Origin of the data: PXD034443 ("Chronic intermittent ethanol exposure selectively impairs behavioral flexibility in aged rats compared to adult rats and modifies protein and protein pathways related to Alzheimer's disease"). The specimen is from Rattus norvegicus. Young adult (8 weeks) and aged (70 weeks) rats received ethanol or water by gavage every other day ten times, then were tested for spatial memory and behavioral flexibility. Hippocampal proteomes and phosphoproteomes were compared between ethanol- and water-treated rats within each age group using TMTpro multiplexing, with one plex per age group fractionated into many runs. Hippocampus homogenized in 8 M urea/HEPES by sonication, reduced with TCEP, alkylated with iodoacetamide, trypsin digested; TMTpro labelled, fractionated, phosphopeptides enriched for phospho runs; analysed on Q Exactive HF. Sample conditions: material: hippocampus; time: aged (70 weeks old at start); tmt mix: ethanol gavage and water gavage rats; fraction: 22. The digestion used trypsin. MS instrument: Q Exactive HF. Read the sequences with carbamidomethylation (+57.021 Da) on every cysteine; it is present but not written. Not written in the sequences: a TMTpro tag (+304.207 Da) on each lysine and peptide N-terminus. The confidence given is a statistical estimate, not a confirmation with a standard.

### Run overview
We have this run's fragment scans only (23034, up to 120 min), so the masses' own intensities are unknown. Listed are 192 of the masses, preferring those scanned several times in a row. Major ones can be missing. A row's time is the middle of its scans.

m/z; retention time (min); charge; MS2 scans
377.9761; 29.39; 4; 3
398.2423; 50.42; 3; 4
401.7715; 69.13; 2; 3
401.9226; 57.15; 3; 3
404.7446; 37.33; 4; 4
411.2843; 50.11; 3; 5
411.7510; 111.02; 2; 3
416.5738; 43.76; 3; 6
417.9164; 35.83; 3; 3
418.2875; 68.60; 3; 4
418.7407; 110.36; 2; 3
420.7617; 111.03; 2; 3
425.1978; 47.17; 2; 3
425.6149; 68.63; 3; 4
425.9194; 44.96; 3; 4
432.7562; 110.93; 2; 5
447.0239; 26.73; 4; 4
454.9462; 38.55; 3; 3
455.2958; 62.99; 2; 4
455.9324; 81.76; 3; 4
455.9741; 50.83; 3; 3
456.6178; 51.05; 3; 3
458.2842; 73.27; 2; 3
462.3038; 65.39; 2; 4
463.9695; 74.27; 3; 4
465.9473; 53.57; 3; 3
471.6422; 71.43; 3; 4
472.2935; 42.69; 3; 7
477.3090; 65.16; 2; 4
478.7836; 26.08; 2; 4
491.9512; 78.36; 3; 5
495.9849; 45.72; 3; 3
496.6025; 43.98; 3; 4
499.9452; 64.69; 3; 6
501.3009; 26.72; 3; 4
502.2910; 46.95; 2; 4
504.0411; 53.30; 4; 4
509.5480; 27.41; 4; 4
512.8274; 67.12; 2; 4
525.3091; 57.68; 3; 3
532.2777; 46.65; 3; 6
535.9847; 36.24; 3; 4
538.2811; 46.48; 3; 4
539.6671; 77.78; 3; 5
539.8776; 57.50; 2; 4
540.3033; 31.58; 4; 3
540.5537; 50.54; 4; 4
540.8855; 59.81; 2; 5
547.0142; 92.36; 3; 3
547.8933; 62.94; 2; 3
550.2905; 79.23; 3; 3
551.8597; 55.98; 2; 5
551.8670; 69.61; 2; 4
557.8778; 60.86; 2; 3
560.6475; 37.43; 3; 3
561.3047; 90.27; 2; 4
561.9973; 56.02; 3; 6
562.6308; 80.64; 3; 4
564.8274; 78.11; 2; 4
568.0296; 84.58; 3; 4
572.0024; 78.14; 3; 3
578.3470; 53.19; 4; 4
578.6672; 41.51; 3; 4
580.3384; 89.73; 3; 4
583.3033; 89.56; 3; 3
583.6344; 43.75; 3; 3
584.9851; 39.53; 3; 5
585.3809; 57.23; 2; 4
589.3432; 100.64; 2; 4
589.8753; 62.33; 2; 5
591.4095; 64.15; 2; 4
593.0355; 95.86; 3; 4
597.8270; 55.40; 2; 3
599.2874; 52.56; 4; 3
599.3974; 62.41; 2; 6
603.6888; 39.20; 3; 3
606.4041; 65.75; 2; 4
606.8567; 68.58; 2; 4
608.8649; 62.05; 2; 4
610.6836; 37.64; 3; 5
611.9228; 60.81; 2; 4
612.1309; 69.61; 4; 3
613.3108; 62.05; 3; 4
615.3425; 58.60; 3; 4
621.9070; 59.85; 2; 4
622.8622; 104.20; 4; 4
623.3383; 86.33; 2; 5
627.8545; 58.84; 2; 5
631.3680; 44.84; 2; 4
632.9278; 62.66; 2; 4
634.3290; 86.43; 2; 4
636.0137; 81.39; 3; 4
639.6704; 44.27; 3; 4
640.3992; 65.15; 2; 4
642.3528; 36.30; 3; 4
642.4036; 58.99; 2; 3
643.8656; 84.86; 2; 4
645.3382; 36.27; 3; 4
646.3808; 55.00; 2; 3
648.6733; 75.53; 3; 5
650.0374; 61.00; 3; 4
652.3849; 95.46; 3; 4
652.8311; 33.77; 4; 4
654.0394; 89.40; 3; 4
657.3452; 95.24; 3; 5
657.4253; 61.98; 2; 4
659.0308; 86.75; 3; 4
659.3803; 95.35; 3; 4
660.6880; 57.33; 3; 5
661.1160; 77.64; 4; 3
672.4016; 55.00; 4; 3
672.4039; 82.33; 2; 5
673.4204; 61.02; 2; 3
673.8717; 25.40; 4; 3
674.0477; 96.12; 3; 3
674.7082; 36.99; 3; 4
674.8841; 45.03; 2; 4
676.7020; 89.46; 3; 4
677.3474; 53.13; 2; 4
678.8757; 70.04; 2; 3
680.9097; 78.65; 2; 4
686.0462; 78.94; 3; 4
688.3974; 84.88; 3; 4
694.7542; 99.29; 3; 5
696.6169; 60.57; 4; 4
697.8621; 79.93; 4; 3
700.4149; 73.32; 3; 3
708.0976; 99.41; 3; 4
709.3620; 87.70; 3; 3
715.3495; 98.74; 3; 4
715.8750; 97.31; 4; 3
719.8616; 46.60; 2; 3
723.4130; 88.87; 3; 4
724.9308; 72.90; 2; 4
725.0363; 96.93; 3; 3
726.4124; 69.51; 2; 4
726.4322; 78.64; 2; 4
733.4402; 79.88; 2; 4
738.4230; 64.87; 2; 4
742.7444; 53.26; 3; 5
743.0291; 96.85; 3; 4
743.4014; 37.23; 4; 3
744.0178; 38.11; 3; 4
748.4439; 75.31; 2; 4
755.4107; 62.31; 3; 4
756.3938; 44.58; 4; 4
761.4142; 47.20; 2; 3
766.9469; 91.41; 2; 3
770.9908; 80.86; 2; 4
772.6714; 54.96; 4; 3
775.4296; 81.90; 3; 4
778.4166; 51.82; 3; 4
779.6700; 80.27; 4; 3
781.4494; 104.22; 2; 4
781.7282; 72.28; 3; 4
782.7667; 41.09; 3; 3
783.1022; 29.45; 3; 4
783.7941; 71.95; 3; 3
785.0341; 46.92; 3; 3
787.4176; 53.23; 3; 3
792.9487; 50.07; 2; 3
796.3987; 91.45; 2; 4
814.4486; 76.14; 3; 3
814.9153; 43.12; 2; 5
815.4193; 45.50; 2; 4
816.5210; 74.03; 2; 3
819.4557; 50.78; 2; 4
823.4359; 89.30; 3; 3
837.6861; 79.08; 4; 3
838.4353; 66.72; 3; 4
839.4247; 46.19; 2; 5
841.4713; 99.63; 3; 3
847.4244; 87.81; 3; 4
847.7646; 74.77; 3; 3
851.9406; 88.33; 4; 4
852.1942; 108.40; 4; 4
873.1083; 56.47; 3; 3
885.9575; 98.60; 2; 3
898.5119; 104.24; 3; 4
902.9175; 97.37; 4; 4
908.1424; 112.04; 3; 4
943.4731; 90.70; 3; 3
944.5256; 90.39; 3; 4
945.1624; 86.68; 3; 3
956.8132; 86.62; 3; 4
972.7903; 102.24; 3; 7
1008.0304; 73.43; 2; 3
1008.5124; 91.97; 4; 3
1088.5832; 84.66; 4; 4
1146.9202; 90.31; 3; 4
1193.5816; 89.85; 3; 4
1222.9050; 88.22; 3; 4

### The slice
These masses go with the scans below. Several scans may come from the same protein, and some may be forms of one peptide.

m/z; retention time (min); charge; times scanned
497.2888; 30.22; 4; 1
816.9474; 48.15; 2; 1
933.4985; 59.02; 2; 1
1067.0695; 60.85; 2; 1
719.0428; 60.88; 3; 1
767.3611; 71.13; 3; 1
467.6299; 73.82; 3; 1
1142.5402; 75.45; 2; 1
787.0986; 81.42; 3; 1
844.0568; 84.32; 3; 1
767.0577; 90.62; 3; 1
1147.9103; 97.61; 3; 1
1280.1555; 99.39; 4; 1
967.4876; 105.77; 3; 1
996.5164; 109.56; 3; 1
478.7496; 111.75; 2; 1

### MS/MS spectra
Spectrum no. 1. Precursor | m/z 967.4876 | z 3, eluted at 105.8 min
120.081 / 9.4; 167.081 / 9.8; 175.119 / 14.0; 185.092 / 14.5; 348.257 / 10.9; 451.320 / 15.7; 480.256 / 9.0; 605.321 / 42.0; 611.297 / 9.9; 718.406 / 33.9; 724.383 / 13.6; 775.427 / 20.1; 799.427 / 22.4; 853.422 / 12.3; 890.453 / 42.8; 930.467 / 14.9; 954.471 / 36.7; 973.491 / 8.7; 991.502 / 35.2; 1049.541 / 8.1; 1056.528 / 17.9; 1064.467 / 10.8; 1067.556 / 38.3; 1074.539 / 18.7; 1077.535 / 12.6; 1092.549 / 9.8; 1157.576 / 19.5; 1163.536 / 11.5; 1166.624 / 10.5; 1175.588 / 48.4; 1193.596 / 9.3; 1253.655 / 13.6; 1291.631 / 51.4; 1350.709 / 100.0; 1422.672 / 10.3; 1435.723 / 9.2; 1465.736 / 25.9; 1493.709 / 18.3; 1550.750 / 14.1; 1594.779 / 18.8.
Ion assignments:
mz,ion
120.081,F immonium
167.081,int PS-H2O
175.119,y1
185.092,int PS
480.256,y4
605.321,b3
611.297,y5
718.406,b4
724.383,y6
775.427,b5
853.422,y7
890.453,b6
954.471,y8
973.491,b7-H2O
991.502,b7
1049.541,y9-H2O
1067.556,y9
1074.539,b8-H2O
1092.549,b8
1166.624,y10
1175.588,b9-H2O
1193.596,b9
1253.655,y11
1350.709,y12
1435.723,b11
1465.736,y13
1550.750,b12
1594.779,y14
Proposed peptide: GQDLGDTTTLEDPSVITEIMSAFR
Chance of being right: 0.99
Other possibilities: none
From: Acetyl-coenzyme A synthetase (Acss1, D3ZZN3)

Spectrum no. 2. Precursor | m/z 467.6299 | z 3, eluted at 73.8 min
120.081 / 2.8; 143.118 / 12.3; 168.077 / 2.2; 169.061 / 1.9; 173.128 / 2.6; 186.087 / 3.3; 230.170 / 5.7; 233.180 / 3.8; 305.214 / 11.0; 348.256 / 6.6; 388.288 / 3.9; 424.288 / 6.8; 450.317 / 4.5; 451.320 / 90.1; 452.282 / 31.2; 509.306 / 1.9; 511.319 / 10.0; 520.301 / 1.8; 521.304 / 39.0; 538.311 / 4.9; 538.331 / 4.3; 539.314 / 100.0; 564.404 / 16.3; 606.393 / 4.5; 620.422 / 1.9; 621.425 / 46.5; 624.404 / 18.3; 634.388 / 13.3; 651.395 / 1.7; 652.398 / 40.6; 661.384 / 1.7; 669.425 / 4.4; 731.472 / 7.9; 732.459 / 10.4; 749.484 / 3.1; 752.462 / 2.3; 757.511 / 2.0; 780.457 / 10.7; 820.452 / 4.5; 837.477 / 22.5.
Ion assignments:
mz,ion
120.081,F immonium
186.087,int QG
305.214,whole tag
424.288,a1
451.320,y1
452.282,b1
511.319,a2
521.304,b2-H2O
539.314,b2
564.404,y2
621.425,y3
624.404,a3
634.388,b3-H2O
652.398,b3
731.472,y4-H2O
732.459,y4-NH3
749.484,y4
752.462,a4
780.457,b4
820.452,b5-NH3
837.477,b5
Proposed peptide: FSLQGLK
Chance of being right: 0.95
Other possibilities: none
From: SH2 domain containing 5 (Sh2d5, A0A096MJD8)

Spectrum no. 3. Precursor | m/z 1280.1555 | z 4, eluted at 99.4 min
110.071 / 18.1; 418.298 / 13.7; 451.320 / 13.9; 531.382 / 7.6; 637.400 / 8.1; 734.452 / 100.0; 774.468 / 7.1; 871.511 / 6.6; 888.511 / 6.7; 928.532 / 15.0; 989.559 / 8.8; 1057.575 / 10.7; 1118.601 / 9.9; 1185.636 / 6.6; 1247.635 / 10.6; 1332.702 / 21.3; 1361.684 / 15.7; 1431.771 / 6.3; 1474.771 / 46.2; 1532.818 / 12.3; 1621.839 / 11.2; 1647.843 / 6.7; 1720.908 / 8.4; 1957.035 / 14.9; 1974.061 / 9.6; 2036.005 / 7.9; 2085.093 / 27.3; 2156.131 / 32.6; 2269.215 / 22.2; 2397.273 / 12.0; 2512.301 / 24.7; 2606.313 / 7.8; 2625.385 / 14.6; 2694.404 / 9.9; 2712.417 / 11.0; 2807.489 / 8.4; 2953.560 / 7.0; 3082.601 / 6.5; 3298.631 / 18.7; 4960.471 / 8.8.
Ion assignments:
mz,ion
110.071,H immonium
418.298,b1
451.320,y1
531.382,b2
637.400,y2
734.452,y3
774.468,b4
871.511,y4
888.511,b5
928.532,y5
989.559,b6
1057.575,y6
1118.601,b7
1185.636,y7
1247.635,b8
1332.702,y8
1361.684,b9
1431.771,y9
1474.771,b10
1532.818,y10
1621.839,b11
1647.843,y11
1720.908,b12
1957.035,b14
2036.005,y15
2085.093,b15
2156.131,b16
2269.215,b17
2397.273,b18
2512.301,b19
2606.313,y20
2625.385,b20
2694.404,b21-H2O
2712.417,b21
2807.489,b22-H2O
2953.560,b23
3082.601,b24
3298.631,y26
Proposed peptide: ILNENTEENLFVVHQAIQDLSLQETSAEDTVFQEGHPWK
Chance of being right: 0.99
Other possibilities: none
From: Ermin (Ermn, Q5RJL0)

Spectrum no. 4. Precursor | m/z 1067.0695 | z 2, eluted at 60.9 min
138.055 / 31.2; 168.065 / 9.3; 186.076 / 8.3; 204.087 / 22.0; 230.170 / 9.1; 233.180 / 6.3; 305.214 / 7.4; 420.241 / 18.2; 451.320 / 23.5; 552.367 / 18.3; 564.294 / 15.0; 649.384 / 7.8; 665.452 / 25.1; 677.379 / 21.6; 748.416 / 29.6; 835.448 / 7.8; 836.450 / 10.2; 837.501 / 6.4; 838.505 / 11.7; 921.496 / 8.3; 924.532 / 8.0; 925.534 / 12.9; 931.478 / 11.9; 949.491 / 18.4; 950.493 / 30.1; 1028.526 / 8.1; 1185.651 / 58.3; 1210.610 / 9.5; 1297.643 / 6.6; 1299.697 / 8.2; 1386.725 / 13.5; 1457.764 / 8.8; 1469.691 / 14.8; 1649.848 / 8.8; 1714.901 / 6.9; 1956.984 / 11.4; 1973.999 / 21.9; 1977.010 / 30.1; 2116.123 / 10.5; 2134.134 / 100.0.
Ion assignments:
mz,ion
305.214,whole tag
420.241,b1
451.320,y1
552.367,y2
564.294,b3
649.384,a4
665.452,y3
677.379,b4
748.416,b5
835.448,b6
837.501,y5
921.496,a7
924.532,y6
931.478,b7-H2O
949.491,b7
1028.526,b8-H2O
Proposed peptide: DGSLASNPYSGDLTK
Chance of being right: 0.99
Other possibilities: none
From: Ubiquitin associated protein 2-like (Ubap2l, A0A8I5ZUK2)

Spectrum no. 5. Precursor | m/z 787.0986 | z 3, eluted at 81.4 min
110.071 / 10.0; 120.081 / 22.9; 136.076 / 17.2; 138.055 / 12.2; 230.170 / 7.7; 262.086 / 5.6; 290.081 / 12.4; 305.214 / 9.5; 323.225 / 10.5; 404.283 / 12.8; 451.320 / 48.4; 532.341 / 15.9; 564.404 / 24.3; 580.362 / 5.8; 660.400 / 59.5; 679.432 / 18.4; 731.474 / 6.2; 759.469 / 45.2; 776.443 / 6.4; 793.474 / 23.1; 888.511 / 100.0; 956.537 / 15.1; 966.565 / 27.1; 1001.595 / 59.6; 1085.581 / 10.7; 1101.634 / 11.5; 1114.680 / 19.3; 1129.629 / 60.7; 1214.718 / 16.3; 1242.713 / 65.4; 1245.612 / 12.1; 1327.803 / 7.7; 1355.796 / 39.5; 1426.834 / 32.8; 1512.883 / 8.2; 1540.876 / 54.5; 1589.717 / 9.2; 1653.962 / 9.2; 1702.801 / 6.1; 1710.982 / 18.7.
Ion assignments:
mz,ion
136.076,Y immonium
262.086,int CE-CO
290.081,int CE
305.214,whole tag
404.283,b1
451.320,y1
532.341,b2
564.404,y2
660.400,b3
679.432,y3
731.474,a4
759.469,b4
776.443,y4-NH3
793.474,y4
888.511,b5
956.537,y5
1001.595,b6
1085.581,y6
1114.680,b7
1245.612,y7
Proposed peptide: VQQVELICEYNDLK
Chance of being right: 0.99
Other possibilities: none
From: Putative E3 ubiquitin-protein ligase UBR7 (Ubr7, F7F1G3)

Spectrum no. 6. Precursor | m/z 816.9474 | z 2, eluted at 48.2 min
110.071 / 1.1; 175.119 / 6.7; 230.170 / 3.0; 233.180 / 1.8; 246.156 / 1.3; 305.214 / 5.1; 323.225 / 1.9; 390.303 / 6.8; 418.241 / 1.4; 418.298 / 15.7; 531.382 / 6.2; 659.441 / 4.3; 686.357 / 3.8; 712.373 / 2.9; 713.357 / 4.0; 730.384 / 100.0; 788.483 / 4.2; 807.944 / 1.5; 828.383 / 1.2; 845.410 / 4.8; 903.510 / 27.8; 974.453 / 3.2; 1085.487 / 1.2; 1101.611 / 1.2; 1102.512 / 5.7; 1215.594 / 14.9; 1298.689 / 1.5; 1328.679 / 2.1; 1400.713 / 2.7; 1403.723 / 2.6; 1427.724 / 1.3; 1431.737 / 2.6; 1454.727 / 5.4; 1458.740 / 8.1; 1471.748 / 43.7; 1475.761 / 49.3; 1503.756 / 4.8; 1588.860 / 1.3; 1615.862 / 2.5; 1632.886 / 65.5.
Ion assignments:
mz,ion
175.119,y1
246.156,y2
305.214,whole tag
390.303,a1
418.241,y4
418.298,b1
531.382,b2
659.441,b3
712.373,y7-H2O
713.357,y7-NH3
730.384,y7
788.483,b4
807.944,prec-H2O++
828.383,y8-NH3
845.410,y8
903.510,b5
974.453,y9
1085.487,y10-NH3
1101.611,b7
1102.512,y10
1215.594,y11
1298.689,b9-H2O
1632.886,prec
Proposed peptide: ILQEDPTNTAAR
Chance of being right: 0.99
Other possibilities: none
From: ER membrane protein complex subunit 2 (Emc2, B0BNG0)

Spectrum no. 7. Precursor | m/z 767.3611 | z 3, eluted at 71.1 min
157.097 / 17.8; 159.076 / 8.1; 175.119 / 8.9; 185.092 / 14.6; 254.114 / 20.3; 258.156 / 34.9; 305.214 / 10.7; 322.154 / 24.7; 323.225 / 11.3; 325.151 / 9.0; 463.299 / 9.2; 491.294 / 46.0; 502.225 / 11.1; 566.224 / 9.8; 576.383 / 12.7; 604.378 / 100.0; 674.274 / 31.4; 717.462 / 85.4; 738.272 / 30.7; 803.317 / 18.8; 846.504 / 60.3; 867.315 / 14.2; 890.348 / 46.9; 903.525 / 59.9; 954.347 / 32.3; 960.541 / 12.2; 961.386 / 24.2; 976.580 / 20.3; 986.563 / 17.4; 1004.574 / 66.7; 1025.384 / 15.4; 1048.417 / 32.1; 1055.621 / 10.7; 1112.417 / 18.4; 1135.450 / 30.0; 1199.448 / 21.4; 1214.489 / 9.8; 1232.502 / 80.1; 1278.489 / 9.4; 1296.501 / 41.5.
Ion assignments:
mz,ion
157.097,int PS-CO
159.076,int GT
175.119,y1
185.092,int PS
258.156,y2-CH4SO
305.214,whole tag
322.154,y2
463.299,a1
491.294,b1
502.225,y4-CH4SO
566.224,y4
576.383,a2
604.378,b2
674.274,y6-CH4SO
717.462,b3
738.272,y6
803.317,y7-CH4SO
846.504,b4
867.315,y7
890.348,y8-CH4SO
903.525,b5
954.347,y8
961.386,y9-CH4SO
976.580,a6
986.563,b6-H2O
1004.574,b6
1025.384,y9
1048.417,y10-CH4SO
1112.417,y10
1135.450,y11-CH4SO
1199.448,y11
1232.502,y12-CH4SO
1278.489,y12-H2O
1296.501,y12
Proposed peptide: WLLEGTPSSASEGDEDM[Oxidation]R
Chance of being right: 0.99
Other possibilities: none
From: Paralemmin-1 (Palm, Q920Q0)

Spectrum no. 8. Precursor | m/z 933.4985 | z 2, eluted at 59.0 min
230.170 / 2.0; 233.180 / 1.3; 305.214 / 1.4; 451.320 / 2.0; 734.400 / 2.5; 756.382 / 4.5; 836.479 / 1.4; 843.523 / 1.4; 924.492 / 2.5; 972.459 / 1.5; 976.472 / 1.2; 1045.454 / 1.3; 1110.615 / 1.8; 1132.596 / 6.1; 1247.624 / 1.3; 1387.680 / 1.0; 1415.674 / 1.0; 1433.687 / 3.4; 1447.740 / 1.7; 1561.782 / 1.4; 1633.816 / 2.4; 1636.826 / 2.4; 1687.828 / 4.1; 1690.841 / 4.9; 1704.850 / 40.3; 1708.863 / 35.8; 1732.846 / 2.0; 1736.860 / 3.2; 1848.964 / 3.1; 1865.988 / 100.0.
Ion assignments:
mz,ion
305.214,whole tag
451.320,y1
734.400,b4
924.492,prec-H2O++
1045.454,b6
1132.596,y7
1247.624,y8
1387.680,a10
1415.674,b10
1447.740,y10
1865.988,prec
Proposed peptide: NSLDCEIVSAK, carrying a sodium ion in place of a proton (+21.982 Da) at an undetermined site
Chance of being right: 0.40
Other possibilities: other 0.60
From: Adenylyl cyclase-associated protein 1 (Cap1, Q08163), if the peptide is right

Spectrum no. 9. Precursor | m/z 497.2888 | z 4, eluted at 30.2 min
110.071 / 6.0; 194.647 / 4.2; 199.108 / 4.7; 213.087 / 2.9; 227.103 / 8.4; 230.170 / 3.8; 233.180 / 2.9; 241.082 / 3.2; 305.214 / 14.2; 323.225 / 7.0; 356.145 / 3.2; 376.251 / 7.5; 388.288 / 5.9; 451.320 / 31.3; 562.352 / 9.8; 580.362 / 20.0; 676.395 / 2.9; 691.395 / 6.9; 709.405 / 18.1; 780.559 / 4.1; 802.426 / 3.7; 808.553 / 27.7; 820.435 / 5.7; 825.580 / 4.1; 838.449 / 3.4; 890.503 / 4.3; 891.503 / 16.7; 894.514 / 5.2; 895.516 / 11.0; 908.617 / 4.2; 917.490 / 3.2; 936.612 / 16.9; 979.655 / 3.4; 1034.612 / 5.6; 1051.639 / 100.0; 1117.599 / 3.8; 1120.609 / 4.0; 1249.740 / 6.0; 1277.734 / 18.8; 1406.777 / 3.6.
Ion assignments:
mz,ion
199.108,int PE-CO
213.087,int DP
227.103,int PE
305.214,whole tag
356.145,int PEE
376.251,b1
451.320,y1
562.352,y2-H2O
580.362,y2
676.395,int KQD
691.395,y3-H2O
709.405,y3
780.559,a2
808.553,b2
820.435,y4-H2O
838.449,y4
908.617,a3
917.490,y5-H2O
936.612,b3
1034.612,b4-NH3
1051.639,b4
1249.740,a6
1277.734,b6
1406.777,b7
Proposed peptide: AKQDPEEEK
Chance of being right: 0.99
Other possibilities: none
From: Ephrin type-A receptor 5 (Epha5, P54757)

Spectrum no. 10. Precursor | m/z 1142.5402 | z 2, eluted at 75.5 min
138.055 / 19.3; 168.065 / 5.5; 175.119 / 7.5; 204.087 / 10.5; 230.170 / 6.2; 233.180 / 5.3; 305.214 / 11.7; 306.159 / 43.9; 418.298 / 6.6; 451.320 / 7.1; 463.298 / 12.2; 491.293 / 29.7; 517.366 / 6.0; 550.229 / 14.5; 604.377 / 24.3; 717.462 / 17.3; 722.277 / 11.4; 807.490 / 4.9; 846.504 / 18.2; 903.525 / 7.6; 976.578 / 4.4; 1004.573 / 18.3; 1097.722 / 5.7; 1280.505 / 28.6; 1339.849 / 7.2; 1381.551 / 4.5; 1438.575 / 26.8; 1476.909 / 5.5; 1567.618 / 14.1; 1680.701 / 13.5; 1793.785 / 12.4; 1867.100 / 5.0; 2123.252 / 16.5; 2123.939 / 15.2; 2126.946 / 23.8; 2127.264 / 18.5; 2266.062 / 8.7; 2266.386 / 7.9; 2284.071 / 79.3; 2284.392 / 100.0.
Compared with scan 7, the neutral mass is about 16.00 Da lighter. The peaks in common include scan 7's b1, b2, b3, b4, b5, b6 and y1. Moved by the same mass: that scan's y2 to 306.159, y4 to 550.229, y6 to 722.277, y12 to 1280.505.
Ion assignments:
mz,ion
175.119,y1
305.214,whole tag
306.159,y2
463.298,a1
491.293,b1
550.229,y4
604.377,b2
717.462,b3
722.277,y6
846.504,b4
903.525,b5
976.578,a6
1004.573,b6
1280.505,y12
1381.551,y13
1438.575,y14
1567.618,y15
1680.701,y16
1793.785,y17
2284.071,prec
Proposed peptide: WLLEGTPSSASEGDEDMR
Chance of being right: 0.99
Other possibilities: none
From: Paralemmin-1 (Palm, Q920Q0)

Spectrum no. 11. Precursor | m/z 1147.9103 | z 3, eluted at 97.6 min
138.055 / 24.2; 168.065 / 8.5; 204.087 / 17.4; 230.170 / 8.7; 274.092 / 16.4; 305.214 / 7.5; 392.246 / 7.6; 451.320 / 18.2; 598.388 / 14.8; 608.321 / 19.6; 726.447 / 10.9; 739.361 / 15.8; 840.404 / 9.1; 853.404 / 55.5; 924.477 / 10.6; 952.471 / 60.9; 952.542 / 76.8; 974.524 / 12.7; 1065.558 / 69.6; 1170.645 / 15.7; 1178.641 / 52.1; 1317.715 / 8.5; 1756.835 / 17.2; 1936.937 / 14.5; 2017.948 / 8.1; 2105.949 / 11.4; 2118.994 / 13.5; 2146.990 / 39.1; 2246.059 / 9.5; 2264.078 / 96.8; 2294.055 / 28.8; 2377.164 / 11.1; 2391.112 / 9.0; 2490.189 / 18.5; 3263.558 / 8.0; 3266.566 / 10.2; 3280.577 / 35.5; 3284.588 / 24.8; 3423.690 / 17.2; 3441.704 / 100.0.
Ion assignments:
mz,ion
305.214,whole tag
392.246,b1
451.320,y1
598.388,y2
608.321,b3
726.447,y3
739.361,b4
853.404,b5
924.477,a6
952.471,b6
952.542,y5
1065.558,b7
1178.641,b8
1756.835,b14
1936.937,y14
2017.948,b16
2118.994,a17
2146.990,b17
2246.059,y17-H2O
2264.078,y17
2294.055,b18
2377.164,y18
2391.112,b19
2490.189,b20
3441.704,prec
Proposed peptide: SSEMNVLIPTEGGDFNEFPVPEQFK plus a sodium ion in place of a proton (+21.982 Da), site not determined
Chance of being right: 0.90
Other possibilities: none
From: Adenylyl cyclase-associated protein 1 (Cap1, Q08163)

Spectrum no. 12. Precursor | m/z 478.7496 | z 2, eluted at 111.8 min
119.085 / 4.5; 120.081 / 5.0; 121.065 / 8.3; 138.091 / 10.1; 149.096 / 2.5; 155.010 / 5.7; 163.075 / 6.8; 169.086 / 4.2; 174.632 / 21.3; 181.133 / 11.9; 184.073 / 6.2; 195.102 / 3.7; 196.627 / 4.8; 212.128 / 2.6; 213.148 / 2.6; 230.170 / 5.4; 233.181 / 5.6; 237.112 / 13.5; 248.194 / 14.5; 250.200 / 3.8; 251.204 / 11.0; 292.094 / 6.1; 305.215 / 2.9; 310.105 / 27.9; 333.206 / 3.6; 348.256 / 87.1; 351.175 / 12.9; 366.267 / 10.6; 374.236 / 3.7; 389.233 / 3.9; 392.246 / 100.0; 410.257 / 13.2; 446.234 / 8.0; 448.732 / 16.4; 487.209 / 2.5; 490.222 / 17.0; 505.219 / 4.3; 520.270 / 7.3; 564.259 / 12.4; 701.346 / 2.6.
Ion assignments: no assignments
Proposed peptide: no reliable match

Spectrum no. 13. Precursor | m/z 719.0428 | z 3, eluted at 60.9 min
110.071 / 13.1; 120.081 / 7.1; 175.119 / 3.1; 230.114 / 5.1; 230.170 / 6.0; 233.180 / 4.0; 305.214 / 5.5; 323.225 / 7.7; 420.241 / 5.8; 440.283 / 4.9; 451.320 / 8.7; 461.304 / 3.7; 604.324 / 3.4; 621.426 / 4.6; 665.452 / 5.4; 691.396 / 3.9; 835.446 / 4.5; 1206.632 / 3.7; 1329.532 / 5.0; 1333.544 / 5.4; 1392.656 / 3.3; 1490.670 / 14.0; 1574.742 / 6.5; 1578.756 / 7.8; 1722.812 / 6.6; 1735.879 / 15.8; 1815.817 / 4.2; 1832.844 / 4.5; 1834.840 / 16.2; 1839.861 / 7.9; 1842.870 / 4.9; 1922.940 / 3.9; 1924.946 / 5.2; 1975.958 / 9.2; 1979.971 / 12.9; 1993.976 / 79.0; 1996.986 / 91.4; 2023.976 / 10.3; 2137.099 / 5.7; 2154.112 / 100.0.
Ion assignments:
mz,ion
305.214,whole tag
420.241,b1
451.320,y1
665.452,y3
835.446,b6
1206.632,y8
1490.670,b12
1735.879,y14
Proposed peptide: DGSLASNPYSGDLTK + a sodium ion in place of a proton (+21.982 Da) (site open)
Chance of being right: 0.40
Other possibilities: other 0.60
From: Ubiquitin associated protein 2-like (Ubap2l, A0A8I5ZUK2), if the peptide is right

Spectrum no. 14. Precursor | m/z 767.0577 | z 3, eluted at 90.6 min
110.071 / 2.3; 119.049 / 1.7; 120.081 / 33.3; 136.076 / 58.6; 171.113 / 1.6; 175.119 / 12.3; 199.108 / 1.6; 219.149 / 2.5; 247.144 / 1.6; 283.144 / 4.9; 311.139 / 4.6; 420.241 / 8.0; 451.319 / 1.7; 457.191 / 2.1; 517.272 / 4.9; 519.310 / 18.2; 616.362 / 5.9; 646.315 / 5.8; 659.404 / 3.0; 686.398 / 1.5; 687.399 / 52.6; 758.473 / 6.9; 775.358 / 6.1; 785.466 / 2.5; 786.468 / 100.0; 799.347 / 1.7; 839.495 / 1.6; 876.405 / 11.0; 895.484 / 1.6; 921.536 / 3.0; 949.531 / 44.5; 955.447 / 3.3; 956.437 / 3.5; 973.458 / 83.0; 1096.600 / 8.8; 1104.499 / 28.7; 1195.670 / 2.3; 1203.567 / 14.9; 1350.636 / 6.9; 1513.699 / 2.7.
Ion assignments:
mz,ion
120.081,F immonium
136.076,Y immonium
171.113,int AV
175.119,y1
199.108,int PT
219.149,int FV-CO
247.144,int FV
283.144,int YF-CO
311.139,int YF
420.241,b1
457.191,int PTEE
517.272,y4
519.310,b2
616.362,b3
646.315,y5
659.404,a4
687.399,b4
758.473,a5
775.358,y6
786.468,b5
876.405,y7
921.536,a6
949.531,b6
955.447,y8-H2O
956.437,y8-NH3
973.458,y8
1096.600,b7
1104.499,y9
1195.670,b8
1203.567,y10
1350.636,y11
1513.699,y12
Proposed peptide: DVPAVYFVMPTEENIDR
Chance of being right: 0.99
Other possibilities: none
From: Sec1 family domain-containing protein 1 (Scfd1, Q62991)

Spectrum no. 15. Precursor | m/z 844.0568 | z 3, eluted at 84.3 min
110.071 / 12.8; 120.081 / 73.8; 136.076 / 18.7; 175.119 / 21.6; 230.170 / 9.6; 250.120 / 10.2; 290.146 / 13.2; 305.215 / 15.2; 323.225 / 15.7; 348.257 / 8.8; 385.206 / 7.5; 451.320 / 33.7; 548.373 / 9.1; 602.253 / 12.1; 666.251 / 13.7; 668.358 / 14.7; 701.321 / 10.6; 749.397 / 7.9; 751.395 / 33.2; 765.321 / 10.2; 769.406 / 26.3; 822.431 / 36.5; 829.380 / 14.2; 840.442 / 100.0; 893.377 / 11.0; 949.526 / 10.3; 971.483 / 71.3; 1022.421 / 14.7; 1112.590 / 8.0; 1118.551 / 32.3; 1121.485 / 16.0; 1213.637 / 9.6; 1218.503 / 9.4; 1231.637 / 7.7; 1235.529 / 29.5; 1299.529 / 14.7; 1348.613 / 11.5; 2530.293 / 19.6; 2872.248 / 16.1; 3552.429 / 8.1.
Ion assignments:
mz,ion
120.081,F immonium
136.076,Y immonium
175.119,y1
290.146,y2
305.215,whole tag
602.253,y5-CH4SO
666.251,y5
668.358,b3
701.321,y6-CH4SO
751.395,b4-H2O
765.321,y6
769.406,b4
822.431,b5-H2O
829.380,y7-CH4SO
840.442,b5
893.377,y7
971.483,b6
1022.421,y8
1118.551,b7
1121.485,y9-CH4SO
1231.637,b8
1235.529,y10-CH4SO
1299.529,y10
1348.613,y11-CH4SO
Proposed peptide: SFETAMFINYEQVNM[Oxidation]DDR
Chance of being right: 0.99
Other possibilities: none
From: Leucine carboxyl methyltransferase 1 (Lcmt1, Q6P4Z6)

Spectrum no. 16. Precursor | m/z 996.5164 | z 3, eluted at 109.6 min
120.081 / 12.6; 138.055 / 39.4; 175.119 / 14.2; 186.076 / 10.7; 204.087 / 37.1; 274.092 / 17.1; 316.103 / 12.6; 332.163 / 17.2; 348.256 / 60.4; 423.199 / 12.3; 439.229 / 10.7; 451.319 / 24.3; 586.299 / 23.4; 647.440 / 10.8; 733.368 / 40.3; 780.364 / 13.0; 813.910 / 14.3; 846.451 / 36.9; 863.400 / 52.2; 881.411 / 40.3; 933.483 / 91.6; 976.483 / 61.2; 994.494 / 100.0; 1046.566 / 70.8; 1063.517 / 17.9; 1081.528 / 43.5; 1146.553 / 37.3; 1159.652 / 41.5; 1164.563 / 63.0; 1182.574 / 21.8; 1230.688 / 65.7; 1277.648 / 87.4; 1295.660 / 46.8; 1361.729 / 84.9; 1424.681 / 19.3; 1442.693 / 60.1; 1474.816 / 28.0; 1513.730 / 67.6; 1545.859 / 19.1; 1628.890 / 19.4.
Ion assignments:
mz,ion
120.081,F immonium
175.119,y1
332.163,int LM[Oxidation]A
439.229,y3
586.299,y4
733.368,y5
780.364,b4
846.451,y6
863.400,b5-H2O
881.411,b5
933.483,y7
976.483,b6-H2O
994.494,b6
1046.566,y8
1063.517,b7-H2O
1081.528,b7
1159.652,y9
1164.563,b8-H2O
1182.574,b8
1230.688,y10
1277.648,b9-H2O
1295.660,b9
1361.729,y11
1424.681,b10-H2O
1442.693,b10
1474.816,y12
1513.730,b11
1545.859,y13
1628.890,y14-CH4SO
Proposed peptide: NNCSTLSTLM[Oxidation]AIMALLSLFFYTR
Chance of being right: 0.99
Other possibilities: none
From: NADH-ubiquinone oxidoreductase chain 2 (ND2, Q06QB0)

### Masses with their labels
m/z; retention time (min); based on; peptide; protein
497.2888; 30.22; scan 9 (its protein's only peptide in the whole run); AKQDPEEEK; Epha5 (rests on one peptide)
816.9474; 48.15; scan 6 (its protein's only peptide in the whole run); ILQEDPTNTAAR; Emc2 (rests on one peptide)
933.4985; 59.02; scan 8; NSLDCEIVSAK with a sodium ion in place of a proton (+21.982 Da); the site is not settled (only a guess); Cap1, if the peptide is right
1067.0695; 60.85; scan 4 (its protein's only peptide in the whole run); DGSLASNPYSGDLTK; Ubap2l (rests on one peptide)
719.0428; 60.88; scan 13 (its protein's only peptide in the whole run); DGSLASNPYSGDLTK plus a sodium ion in place of a proton (+21.982 Da), site not determined (only a guess); Ubap2l, if the peptide is right (rests on one peptide)
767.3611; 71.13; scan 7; WLLEGTPSSASEGDEDM[Oxidation]R; Palm
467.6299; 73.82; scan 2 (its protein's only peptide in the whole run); FSLQGLK; Sh2d5 (rests on one peptide)
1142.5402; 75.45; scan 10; WLLEGTPSSASEGDEDMR; Palm
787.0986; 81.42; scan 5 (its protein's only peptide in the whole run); VQQVELICEYNDLK; Ubr7 (rests on one peptide)
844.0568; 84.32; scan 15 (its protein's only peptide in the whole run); SFETAMFINYEQVNM[Oxidation]DDR; Lcmt1 (rests on one peptide)
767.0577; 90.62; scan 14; DVPAVYFVMPTEENIDR; Scfd1
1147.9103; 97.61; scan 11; SSEMNVLIPTEGGDFNEFPVPEQFK with a sodium ion in place of a proton (+21.982 Da) (unlocalised); Cap1
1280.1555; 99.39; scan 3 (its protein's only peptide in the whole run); ILNENTEENLFVVHQAIQDLSLQETSAEDTVFQEGHPWK; Ermn (rests on one peptide)
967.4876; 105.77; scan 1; GQDLGDTTTLEDPSVITEIMSAFR; Acss1
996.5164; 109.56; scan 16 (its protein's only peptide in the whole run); NNCSTLSTLM[Oxidation]AIMALLSLFFYTR; ND2 (rests on one peptide)
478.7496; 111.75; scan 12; unknown; -